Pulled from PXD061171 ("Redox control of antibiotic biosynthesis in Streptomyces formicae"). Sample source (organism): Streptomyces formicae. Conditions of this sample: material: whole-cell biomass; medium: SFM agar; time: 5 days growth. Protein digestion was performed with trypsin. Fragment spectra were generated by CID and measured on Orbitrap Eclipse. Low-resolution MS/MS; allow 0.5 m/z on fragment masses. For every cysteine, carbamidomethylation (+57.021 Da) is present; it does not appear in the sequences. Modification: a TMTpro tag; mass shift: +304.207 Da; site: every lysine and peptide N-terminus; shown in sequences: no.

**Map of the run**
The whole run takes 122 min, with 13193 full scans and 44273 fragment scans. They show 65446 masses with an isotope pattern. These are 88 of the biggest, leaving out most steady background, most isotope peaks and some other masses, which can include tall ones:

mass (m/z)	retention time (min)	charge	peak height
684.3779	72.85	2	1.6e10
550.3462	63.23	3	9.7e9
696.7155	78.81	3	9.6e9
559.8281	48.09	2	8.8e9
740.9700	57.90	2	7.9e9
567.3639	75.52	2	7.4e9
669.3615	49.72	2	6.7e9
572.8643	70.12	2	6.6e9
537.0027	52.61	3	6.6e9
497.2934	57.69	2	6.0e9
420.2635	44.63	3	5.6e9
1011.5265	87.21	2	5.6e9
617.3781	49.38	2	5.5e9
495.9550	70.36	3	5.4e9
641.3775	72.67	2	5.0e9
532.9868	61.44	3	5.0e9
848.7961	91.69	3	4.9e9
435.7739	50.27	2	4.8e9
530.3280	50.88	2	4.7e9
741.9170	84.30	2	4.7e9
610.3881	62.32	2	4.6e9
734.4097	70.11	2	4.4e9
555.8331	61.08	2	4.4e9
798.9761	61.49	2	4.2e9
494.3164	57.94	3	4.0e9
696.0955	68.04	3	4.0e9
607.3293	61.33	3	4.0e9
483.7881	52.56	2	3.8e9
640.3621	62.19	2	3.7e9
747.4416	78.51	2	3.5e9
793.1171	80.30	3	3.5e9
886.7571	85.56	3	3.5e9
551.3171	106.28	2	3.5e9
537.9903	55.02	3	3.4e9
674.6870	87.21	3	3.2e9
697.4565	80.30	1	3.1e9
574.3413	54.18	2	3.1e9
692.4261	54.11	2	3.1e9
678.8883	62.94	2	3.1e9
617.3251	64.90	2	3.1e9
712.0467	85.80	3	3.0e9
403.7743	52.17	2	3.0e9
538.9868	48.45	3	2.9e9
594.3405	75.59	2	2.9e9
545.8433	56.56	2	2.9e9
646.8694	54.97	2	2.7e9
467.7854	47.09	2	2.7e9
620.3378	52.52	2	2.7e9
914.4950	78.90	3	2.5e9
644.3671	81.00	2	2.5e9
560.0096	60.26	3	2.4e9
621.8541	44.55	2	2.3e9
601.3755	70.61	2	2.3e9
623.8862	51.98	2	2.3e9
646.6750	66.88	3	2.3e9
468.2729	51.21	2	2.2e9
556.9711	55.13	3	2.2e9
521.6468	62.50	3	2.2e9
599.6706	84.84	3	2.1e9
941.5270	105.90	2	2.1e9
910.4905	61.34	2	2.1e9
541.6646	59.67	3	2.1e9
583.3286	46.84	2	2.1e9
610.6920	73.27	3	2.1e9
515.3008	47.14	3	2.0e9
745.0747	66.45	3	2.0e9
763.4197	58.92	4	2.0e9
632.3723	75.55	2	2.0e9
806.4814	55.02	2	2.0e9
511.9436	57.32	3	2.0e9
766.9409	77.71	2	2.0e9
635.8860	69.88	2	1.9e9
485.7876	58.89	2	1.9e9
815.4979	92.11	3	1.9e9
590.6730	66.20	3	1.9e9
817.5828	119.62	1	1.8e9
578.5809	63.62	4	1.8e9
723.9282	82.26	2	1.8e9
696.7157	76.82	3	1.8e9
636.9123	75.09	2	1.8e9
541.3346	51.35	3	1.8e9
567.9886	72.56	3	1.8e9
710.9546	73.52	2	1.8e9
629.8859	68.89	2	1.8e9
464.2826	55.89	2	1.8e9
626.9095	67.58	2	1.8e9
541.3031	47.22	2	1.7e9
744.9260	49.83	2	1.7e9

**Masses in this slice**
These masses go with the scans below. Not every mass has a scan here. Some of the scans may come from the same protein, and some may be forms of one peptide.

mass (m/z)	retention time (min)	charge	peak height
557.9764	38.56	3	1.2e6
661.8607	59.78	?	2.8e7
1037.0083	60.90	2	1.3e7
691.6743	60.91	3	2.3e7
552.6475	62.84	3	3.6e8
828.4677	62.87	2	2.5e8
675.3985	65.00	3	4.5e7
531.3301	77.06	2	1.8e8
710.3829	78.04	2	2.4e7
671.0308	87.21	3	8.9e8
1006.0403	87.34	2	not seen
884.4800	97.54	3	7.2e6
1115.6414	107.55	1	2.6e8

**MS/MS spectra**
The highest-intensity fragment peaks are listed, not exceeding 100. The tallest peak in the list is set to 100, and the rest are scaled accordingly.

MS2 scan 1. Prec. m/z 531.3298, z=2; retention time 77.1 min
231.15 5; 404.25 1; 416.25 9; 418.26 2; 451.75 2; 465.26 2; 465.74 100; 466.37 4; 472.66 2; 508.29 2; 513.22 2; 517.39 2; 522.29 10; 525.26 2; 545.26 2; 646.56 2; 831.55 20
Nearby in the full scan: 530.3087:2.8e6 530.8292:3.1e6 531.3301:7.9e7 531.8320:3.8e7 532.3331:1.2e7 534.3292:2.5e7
Best hit: VIEGQVL, probability 0.98
From: DNA-directed RNA polymerase subunit beta (rpoB, A0A291QE99)
Fragment annotation:
* 231.15 = y2
* 404.25 = b1
* 416.25 = y4
* 517.39 = b2
* 522.29 = prec-18^2+
* 545.26 = y5
* 646.56 = b3
* 831.55 = b5

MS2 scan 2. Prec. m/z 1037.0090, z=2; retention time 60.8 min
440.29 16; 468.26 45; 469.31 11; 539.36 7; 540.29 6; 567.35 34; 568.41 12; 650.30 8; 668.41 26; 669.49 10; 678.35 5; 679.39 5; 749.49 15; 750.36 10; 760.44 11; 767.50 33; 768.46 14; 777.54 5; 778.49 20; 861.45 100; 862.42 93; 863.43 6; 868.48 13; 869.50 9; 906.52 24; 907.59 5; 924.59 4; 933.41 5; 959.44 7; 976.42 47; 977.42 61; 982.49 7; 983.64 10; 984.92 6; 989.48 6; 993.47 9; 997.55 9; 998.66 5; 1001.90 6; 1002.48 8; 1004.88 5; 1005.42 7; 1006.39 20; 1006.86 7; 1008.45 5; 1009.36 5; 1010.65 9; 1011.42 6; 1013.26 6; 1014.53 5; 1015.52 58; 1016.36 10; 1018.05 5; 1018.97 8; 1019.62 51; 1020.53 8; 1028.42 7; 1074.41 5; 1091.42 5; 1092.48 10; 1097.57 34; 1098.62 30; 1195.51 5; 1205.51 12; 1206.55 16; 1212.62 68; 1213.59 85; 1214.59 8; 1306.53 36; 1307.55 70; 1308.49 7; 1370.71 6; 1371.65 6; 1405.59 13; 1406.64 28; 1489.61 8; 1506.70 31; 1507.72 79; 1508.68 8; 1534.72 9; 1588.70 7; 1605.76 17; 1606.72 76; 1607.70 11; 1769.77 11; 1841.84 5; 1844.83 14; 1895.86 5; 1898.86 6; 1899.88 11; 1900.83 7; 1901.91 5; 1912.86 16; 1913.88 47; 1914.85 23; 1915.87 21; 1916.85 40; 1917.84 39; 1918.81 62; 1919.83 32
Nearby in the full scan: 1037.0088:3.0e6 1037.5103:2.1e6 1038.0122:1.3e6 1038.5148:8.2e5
Best hit: YVTVTNDDGTYTTYR, probability 0.99
From: DNA-directed RNA polymerase subunit beta (rpoB, A0A291QE99)
Fragment annotation:
* 440.29 = a1
* 468.26 = b1
* 469.31 = b1 isotope
* 539.36 = a2
* 540.29 = y4
* 567.35 = b2
* 568.41 = b2 isotope
* 650.30 = b3-18
* 668.41 = b3
* 669.49 = b3 isotope
* 749.49 = b4-18
* 750.36 = b4-18 isotope
* 767.50 = b4
* 768.46 = b4 isotope
* 861.45 = y7
* 868.48 = b5
* 869.50 = b5 isotope
* 959.44 = y8-17
* 976.42 = y8
* 982.49 = b6
* 1074.41 = y9-17
* 1091.42 = y9
* 1097.57 = b7
* 1195.51 = b8-17
* 1205.51 = y10
* 1212.62 = b8
* 1306.53 = y11
* 1370.71 = b10
* 1371.65 = b10 isotope
* 1405.59 = y12
* 1489.61 = y13-17
* 1506.70 = y13
* 1588.70 = y14-17
* 1605.76 = y14
* 1898.86 = b14

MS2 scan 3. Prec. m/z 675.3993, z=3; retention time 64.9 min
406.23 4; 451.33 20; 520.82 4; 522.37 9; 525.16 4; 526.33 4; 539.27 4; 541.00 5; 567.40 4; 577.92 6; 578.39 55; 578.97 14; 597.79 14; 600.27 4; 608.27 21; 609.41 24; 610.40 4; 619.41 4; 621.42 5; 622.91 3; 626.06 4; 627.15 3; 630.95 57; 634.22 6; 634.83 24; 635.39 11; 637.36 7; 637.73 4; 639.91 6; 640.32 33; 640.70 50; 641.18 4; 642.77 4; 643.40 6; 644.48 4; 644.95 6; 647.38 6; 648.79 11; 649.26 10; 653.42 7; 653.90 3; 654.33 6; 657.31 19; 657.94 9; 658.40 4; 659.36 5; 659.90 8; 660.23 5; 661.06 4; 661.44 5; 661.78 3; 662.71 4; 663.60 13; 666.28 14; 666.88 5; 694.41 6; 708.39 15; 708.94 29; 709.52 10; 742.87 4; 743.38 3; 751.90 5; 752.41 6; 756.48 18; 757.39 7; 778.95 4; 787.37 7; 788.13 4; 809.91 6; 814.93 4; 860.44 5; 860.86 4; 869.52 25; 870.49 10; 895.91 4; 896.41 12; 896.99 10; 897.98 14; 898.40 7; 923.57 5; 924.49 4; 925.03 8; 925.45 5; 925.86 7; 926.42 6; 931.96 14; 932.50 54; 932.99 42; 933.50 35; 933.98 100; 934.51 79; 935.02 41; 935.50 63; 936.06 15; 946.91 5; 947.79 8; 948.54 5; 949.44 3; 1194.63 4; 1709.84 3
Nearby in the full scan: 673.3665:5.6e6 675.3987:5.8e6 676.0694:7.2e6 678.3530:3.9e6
Best hit: TSDKDIFSAK, probability 0.99
From: DNA-directed RNA polymerase subunit beta (rpoB, A0A291QE99)
Fragment annotation:
* 406.23 = b1
* 451.33 = y1
* 520.82 = b4^2+
* 522.37 = y2
* 578.39 = b5^2+
* 608.27 = b3
* 609.41 = y3
* 610.40 = y3 isotope
* 634.83 = b6^2+
* 708.39 = b7^2+
* 751.90 = b8^2+
* 756.48 = y4
* 757.39 = y4 isotope
* 809.91 = y9^2+
* 869.52 = y5
* 870.49 = y5 isotope

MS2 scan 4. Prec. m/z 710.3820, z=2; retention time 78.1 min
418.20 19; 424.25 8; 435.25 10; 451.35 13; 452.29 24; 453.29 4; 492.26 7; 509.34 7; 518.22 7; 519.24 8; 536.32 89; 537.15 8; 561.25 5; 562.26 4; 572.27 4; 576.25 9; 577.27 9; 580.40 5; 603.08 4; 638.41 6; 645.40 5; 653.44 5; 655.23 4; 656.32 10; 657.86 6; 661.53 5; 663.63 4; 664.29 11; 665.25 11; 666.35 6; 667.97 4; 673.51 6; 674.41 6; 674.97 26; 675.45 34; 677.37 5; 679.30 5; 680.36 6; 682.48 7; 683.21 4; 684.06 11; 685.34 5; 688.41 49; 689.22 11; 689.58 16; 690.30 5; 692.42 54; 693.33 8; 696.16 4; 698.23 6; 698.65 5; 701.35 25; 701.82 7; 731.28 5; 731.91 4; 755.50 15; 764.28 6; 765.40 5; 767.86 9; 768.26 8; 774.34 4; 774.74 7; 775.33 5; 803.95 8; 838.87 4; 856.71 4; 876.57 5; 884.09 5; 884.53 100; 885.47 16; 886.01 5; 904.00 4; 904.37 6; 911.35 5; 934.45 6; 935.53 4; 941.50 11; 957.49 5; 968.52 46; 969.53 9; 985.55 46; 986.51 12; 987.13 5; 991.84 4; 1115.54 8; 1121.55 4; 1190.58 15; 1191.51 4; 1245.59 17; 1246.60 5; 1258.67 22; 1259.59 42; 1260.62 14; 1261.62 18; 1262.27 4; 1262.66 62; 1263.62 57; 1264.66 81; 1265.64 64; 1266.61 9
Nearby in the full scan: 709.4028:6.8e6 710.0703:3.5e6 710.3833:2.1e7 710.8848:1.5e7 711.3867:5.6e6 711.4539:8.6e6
Best hit: FGFVETPYR, probability 0.99
From: DNA-directed RNA polymerase subunit beta (rpoB, A0A291QE99)
Fragment annotation:
* 418.20 = y3-17
* 424.25 = a1
* 435.25 = y3
* 452.29 = b1
* 453.29 = b1 isotope
* 509.34 = b2
* 519.24 = y4-17
* 536.32 = y4
* 537.15 = y4 isotope
* 638.41 = b3-18
* 656.32 = b3
* 665.25 = y5
* 666.35 = y5 isotope
* 701.35 = prec-18^2+
* 755.50 = b4
* 884.53 = b5
* 885.47 = b5 isotope
* 968.52 = y8
* 969.53 = y8 isotope
* 985.55 = b6
* 986.51 = b6 isotope
* 1245.59 = b8
* 1246.60 = b8 isotope

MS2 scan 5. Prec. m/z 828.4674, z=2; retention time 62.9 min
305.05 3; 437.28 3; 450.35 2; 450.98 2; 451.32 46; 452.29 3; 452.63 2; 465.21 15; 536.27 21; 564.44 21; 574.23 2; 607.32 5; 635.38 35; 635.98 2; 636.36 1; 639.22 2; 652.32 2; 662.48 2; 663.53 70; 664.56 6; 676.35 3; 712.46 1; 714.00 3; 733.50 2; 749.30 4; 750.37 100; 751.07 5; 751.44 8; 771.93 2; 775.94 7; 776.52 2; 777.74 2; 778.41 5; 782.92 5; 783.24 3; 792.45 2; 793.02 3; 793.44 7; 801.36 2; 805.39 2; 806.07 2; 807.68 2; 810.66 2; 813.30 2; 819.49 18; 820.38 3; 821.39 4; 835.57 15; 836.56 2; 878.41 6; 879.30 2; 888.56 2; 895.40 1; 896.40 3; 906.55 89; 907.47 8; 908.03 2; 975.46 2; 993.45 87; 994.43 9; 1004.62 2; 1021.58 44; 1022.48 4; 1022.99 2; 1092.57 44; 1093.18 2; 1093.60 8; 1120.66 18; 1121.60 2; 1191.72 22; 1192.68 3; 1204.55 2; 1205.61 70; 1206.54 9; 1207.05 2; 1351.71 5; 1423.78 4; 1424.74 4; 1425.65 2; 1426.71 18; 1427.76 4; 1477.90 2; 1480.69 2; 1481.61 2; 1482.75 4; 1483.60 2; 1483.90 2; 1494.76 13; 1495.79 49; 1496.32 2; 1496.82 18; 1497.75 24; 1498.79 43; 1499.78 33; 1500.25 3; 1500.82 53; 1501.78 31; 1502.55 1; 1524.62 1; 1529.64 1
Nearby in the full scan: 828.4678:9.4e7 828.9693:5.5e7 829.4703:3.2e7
Best hit: CAVDAGDVIK, probability 0.99
From: DNA-directed RNA polymerase subunit beta (rpoB, A0A291QE99)
Fragment annotation:
* 437.28 = a1
* 451.32 = y1
* 452.29 = y1 isotope
* 465.21 = b1
* 536.27 = b2
* 564.44 = y2
* 607.32 = a3
* 635.38 = b3
* 663.53 = y3
* 664.56 = y3 isotope
* 750.37 = b4
* 778.41 = y4
* 793.44 = a5
* 819.49 = prec-18^2+
* 821.39 = b5
* 835.57 = y5
* 836.56 = y5 isotope
* 878.41 = b6
* 879.30 = b6 isotope
* 906.55 = y6
* 907.47 = y6 isotope
* 975.46 = b7-18
* 993.45 = b7
* 994.43 = b7 isotope
* 1004.62 = y7-17
* 1021.58 = y7
* 1022.48 = y7 isotope
* 1092.57 = b8
* 1120.66 = y8
* 1121.60 = y8 isotope
* 1191.72 = y9
* 1192.68 = y9 isotope
* 1205.61 = b9
* 1206.54 = b9 isotope

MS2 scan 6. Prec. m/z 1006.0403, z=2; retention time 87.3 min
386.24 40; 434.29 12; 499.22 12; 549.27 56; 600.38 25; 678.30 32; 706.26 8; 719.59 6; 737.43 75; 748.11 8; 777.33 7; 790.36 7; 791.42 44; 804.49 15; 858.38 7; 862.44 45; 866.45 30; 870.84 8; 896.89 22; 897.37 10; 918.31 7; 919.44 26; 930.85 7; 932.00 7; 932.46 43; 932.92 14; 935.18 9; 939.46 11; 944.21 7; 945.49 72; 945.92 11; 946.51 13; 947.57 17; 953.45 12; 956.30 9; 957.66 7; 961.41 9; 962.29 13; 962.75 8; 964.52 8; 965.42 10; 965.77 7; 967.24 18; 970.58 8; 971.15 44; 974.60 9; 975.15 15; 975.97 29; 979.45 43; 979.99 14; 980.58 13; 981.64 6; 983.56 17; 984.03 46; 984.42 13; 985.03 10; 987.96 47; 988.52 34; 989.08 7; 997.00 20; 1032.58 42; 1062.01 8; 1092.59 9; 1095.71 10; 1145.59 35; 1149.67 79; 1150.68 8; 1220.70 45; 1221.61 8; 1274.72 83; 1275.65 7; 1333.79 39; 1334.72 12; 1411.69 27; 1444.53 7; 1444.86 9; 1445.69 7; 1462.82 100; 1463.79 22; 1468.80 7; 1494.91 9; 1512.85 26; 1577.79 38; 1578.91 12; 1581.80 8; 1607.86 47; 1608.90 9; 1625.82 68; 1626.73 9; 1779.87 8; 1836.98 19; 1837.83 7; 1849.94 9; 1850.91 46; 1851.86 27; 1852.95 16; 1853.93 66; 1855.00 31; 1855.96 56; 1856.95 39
Best hit: EDELAGLLEHTIPNR, probability 0.99
From: DNA-directed RNA polymerase subunit beta (rpoB, A0A291QE99)
Fragment annotation:
* 386.24 = y3
* 434.29 = b1
* 499.22 = y4
* 549.27 = b2
* 600.38 = y5
* 678.30 = b3
* 737.43 = y6
* 791.42 = b4
* 862.44 = b5
* 866.45 = y7
* 919.44 = b6
* 979.45 = y8
* 997.00 = prec-18^2+
* 1032.58 = b7
* 1092.59 = y9
* 1145.59 = b8
* 1149.67 = y10
* 1150.68 = y10 isotope
* 1220.70 = y11
* 1221.61 = y11 isotope
* 1274.72 = b9
* 1275.65 = b9 isotope
* 1333.79 = y12
* 1334.72 = y12 isotope
* 1411.69 = b10
* 1444.86 = y13-18
* 1445.69 = y13-18 isotope
* 1462.82 = y13
* 1463.79 = y13 isotope
* 1512.85 = b11
* 1577.79 = y14
* 1578.91 = y14 isotope
* 1607.86 = b12-18
* 1608.90 = b12-18 isotope
* 1625.82 = b12
* 1626.73 = b12 isotope
* 1836.98 = b14
* 1837.83 = b14 isotope

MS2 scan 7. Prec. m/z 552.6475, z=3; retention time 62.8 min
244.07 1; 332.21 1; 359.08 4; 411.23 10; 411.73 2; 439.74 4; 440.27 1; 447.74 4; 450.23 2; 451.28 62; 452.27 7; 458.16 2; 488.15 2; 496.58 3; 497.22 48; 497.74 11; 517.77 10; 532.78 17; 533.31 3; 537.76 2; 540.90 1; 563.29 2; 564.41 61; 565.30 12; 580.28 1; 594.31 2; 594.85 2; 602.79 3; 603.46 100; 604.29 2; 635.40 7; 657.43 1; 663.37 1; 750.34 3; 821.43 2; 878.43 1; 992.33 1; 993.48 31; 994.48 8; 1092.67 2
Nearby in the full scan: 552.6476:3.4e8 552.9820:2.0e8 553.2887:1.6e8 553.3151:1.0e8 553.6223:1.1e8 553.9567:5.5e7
The same neutral mass as scan 5, at another charge and at about the same time. The peaks in common include scan 5's b3, b4, b5, b6, b7, y1 and y2.
Best hit: CAVDAGDVIK, probability 0.99
From: DNA-directed RNA polymerase subunit beta (rpoB, A0A291QE99)
Fragment annotation:
* 411.23 = b5^2+
* 439.74 = b6^2+
* 451.28 = y1
* 452.27 = y1 isotope
* 497.22 = b7^2+
* 537.76 = b8-18^2+
* 564.41 = y2
* 565.30 = y2 isotope
* 603.46 = b9^2+
* 635.40 = b3
* 750.34 = b4
* 821.43 = b5
* 878.43 = b6
* 993.48 = b7
* 994.48 = b7 isotope

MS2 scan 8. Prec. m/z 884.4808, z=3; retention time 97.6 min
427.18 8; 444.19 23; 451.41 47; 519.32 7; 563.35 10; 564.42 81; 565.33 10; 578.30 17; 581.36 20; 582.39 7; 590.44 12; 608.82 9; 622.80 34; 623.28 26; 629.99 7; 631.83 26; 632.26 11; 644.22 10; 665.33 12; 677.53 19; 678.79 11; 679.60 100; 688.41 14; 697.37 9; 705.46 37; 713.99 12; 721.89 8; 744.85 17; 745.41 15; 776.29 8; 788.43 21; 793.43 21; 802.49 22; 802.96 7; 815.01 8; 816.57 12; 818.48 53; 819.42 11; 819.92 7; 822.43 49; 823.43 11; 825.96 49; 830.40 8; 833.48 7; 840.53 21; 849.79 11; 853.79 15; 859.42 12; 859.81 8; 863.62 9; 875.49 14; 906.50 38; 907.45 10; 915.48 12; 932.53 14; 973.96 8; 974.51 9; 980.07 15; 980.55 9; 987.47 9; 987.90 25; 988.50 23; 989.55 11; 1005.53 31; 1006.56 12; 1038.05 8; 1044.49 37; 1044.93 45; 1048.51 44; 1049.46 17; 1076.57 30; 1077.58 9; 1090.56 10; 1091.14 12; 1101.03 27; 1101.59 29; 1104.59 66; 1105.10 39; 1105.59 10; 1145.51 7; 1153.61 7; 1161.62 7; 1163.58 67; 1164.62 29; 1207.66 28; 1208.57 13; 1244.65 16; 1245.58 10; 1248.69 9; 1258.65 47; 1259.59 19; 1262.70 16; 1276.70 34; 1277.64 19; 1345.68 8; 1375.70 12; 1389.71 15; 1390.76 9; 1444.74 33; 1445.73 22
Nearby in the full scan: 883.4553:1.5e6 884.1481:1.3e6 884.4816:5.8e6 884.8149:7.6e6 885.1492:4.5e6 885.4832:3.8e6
Best hit: SGEPFPEPISVGYM[Oxidation]YILK, probability 0.99
From: DNA-directed RNA polymerase subunit beta (rpoB, A0A291QE99)
Fragment annotation:
* 451.41 = y1
* 564.42 = y2
* 565.33 = y2 isotope
* 578.30 = b3
* 629.99 = b9^2+
* 677.53 = y3
* 697.37 = y9^2+
* 713.99 = b11-18^2+
* 802.49 = y11^2+
* 822.43 = b5
* 823.43 = b5 isotope
* 840.53 = y4
* 906.50 = b14^2+
* 915.48 = y13^2+
* 987.90 = b15^2+
* 1038.05 = y15^2+
* 1044.93 = b16^2+
* 1048.51 = b7
* 1049.46 = b7 isotope
* 1101.03 = b17^2+
* 1145.51 = b8
* 1207.66 = y7
* 1208.57 = y7 isotope
* 1258.65 = b9
* 1259.59 = b9 isotope
* 1345.68 = b10
* 1444.74 = b11
* 1445.73 = b11 isotope

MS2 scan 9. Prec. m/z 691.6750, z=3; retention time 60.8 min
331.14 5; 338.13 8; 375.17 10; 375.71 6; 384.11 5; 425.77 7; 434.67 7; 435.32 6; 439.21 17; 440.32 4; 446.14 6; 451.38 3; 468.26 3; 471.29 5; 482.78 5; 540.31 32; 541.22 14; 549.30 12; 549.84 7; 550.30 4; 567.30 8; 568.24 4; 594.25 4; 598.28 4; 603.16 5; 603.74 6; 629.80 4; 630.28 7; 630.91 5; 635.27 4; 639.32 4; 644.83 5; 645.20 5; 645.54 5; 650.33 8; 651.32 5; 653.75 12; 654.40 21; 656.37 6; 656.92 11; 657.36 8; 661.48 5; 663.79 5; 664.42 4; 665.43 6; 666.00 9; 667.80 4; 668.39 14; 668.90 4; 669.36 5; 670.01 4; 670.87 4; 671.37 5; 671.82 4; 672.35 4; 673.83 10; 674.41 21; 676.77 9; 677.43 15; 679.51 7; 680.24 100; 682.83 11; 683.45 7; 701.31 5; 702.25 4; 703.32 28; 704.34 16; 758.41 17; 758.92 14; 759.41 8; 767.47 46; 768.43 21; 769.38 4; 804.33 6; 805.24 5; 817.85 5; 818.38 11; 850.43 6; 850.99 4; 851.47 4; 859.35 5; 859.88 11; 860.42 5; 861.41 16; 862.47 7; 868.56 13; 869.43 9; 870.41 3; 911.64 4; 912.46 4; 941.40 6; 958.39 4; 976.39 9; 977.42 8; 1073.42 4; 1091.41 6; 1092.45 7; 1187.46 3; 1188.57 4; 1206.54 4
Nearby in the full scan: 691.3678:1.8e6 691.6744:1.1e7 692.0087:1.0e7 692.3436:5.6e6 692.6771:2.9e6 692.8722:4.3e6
The same neutral mass as scan 2, in a different charge state and at about the same time. The peaks in common include that scan's b1, b2, b3, y4, y7, y8 and y9.
Best hit: YVTVTNDDGTYTTYR, probability 0.99
From: DNA-directed RNA polymerase subunit beta (rpoB, A0A291QE99)
Fragment annotation:
* 338.13 = y2
* 439.21 = y3
* 468.26 = b1
* 540.31 = y4
* 541.22 = y4 isotope
* 549.30 = b7^2+ or b2-18
* 567.30 = b2
* 568.24 = b2 isotope
* 650.33 = b3-18
* 653.75 = y11^2+
* 668.39 = b3
* 676.77 = b10-18^2+
* 703.32 = y5
* 704.34 = y5 isotope
* 758.41 = b11-18^2+
* 767.47 = b4 or b11^2+
* 804.33 = y6
* 818.38 = b12^2+
* 861.41 = y7
* 862.47 = y7 isotope
* 868.56 = b5 or b13^2+
* 976.39 = y8
* 1091.41 = y9

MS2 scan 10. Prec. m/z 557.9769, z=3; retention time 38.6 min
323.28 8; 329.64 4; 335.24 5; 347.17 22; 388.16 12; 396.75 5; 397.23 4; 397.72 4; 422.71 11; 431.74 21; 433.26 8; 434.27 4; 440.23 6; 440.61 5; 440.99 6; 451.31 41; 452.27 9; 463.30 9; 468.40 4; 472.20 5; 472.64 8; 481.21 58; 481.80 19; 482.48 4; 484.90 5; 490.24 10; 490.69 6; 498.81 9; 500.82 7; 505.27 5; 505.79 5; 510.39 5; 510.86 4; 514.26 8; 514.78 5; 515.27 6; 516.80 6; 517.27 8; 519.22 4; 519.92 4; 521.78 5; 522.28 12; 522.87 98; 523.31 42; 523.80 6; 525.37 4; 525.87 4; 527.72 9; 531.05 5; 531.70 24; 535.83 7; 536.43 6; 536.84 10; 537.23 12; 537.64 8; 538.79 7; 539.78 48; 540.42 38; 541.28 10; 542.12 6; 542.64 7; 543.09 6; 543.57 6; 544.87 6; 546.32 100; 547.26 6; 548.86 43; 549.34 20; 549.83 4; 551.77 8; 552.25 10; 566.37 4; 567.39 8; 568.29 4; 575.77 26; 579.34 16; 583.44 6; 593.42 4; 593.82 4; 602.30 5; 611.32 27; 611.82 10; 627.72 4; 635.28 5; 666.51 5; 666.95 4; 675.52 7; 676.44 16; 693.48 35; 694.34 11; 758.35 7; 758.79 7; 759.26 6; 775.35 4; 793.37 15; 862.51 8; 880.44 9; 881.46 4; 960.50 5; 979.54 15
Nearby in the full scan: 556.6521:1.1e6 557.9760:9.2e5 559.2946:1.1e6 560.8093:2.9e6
Best hit: SN[Deamidated]QGTSVNQK, probability 0.90; or SNQ[Deamidated]GTSVNQK, probability 0.10
From: DNA-directed RNA polymerase subunit beta (rpoB, A0A291QE99)
Fragment annotation for the first candidate:
* 347.17 = y3^2+ or b4^2+
* 388.16 = b5-18^2+
* 433.26 = y1-18
* 451.31 = y1
* 452.27 = y1 isotope
* 481.21 = b7-18^2+
* 490.24 = b7^2+ or b2-17
* 552.25 = prec-18^3+
* 579.34 = y2
* 611.32 = b9^2+
* 635.28 = b3
* 693.48 = y3
* 694.34 = y3 isotope
* 793.37 = b5
* 880.44 = b6
* 881.46 = b6 isotope
* 979.54 = b7

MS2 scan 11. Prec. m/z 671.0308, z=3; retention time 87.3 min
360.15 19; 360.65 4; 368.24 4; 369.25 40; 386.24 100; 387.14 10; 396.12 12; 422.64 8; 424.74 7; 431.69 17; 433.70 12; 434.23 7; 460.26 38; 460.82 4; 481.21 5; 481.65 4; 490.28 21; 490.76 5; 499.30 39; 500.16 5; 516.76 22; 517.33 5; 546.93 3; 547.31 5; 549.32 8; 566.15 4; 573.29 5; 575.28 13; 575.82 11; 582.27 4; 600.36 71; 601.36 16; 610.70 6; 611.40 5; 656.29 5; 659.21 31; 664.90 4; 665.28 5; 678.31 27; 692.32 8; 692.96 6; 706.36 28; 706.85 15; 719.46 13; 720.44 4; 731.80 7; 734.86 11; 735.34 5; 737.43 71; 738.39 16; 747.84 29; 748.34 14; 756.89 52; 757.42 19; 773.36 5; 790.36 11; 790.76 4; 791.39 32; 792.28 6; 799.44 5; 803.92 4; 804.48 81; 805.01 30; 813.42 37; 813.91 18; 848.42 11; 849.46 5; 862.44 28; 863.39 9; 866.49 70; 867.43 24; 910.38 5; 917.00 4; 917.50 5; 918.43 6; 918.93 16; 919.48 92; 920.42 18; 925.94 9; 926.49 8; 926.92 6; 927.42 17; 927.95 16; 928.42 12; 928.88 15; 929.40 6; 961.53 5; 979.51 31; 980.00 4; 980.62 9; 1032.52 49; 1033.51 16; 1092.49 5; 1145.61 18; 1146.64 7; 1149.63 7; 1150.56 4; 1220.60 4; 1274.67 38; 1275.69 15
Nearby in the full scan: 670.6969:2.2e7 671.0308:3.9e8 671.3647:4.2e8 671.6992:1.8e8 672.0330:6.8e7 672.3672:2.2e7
The same neutral mass as scan 6, in a different charge state and at about the same time. Recurring here: scan 6's y3, y4, y5, y6, y7, y8, y10 and y11.
Best hit: EDELAGLLEHTIPNR, probability 0.99
From: DNA-directed RNA polymerase subunit beta (rpoB, A0A291QE99)
Fragment annotation:
* 368.24 = y3-18
* 386.24 = y3
* 387.14 = y3 isotope
* 433.70 = y7^2+
* 434.23 = b1
* 490.28 = y8^2+
* 499.30 = y4
* 500.16 = y4 isotope
* 516.76 = b7^2+
* 546.93 = y9^2+
* 549.32 = b2
* 573.29 = b8^2+
* 575.28 = y10^2+
* 600.36 = y5
* 601.36 = y5 isotope
* 678.31 = b3
* 706.36 = b10^2+
* 731.80 = y13^2+
* 737.43 = y6
* 738.39 = y6 isotope
* 747.84 = b11-18^2+
* 756.89 = b11^2+
* 773.36 = b4-18
* 791.39 = b4
* 792.28 = b4 isotope
* 804.48 = b12-18^2+
* 813.42 = b12^2+
* 848.42 = y7-18
* 862.44 = b5
* 863.39 = b5 isotope
* 866.49 = y7
* 867.43 = y7 isotope
* 918.93 = b14^2+
* 919.48 = b6
* 920.42 = b6 isotope
* 961.53 = y8-18
* 979.51 = y8
* 1032.52 = b7
* 1033.51 = b7 isotope
* 1145.61 = b8
* 1146.64 = b8 isotope
* 1149.63 = y10
* 1150.56 = y10 isotope
* 1220.60 = y11
* 1274.67 = b9
* 1275.69 = b9 isotope

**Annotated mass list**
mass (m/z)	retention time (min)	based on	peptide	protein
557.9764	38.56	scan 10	SN[Deamidated]QGTSVNQK (site uncertain)	rpoB
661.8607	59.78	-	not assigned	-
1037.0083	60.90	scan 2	YVTVTNDDGTYTTYR	rpoB
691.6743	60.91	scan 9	YVTVTNDDGTYTTYR	rpoB
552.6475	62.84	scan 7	CAVDAGDVIK	rpoB
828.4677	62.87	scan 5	CAVDAGDVIK	rpoB
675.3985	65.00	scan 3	TSDKDIFSAK	rpoB
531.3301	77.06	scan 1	VIEGQVL	rpoB
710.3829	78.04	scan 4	FGFVETPYR	rpoB
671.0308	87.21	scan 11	EDELAGLLEHTIPNR	rpoB
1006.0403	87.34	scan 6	EDELAGLLEHTIPNR	rpoB
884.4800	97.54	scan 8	SGEPFPEPISVGYM[Oxidation]YILK	rpoB
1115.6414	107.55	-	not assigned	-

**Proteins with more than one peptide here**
- Scans 1, 2, 3, 4, 5, 6, 7, 8, 9, 10 and 11: 8 peptides of DNA-directed RNA polymerase subunit beta (rpoB, A0A291QE99). These scans cover residues 182-191, 495-503, 620-629, 643-657, 664-673, 682-688, 967-981 and 1000-1017 of its 1161 residues.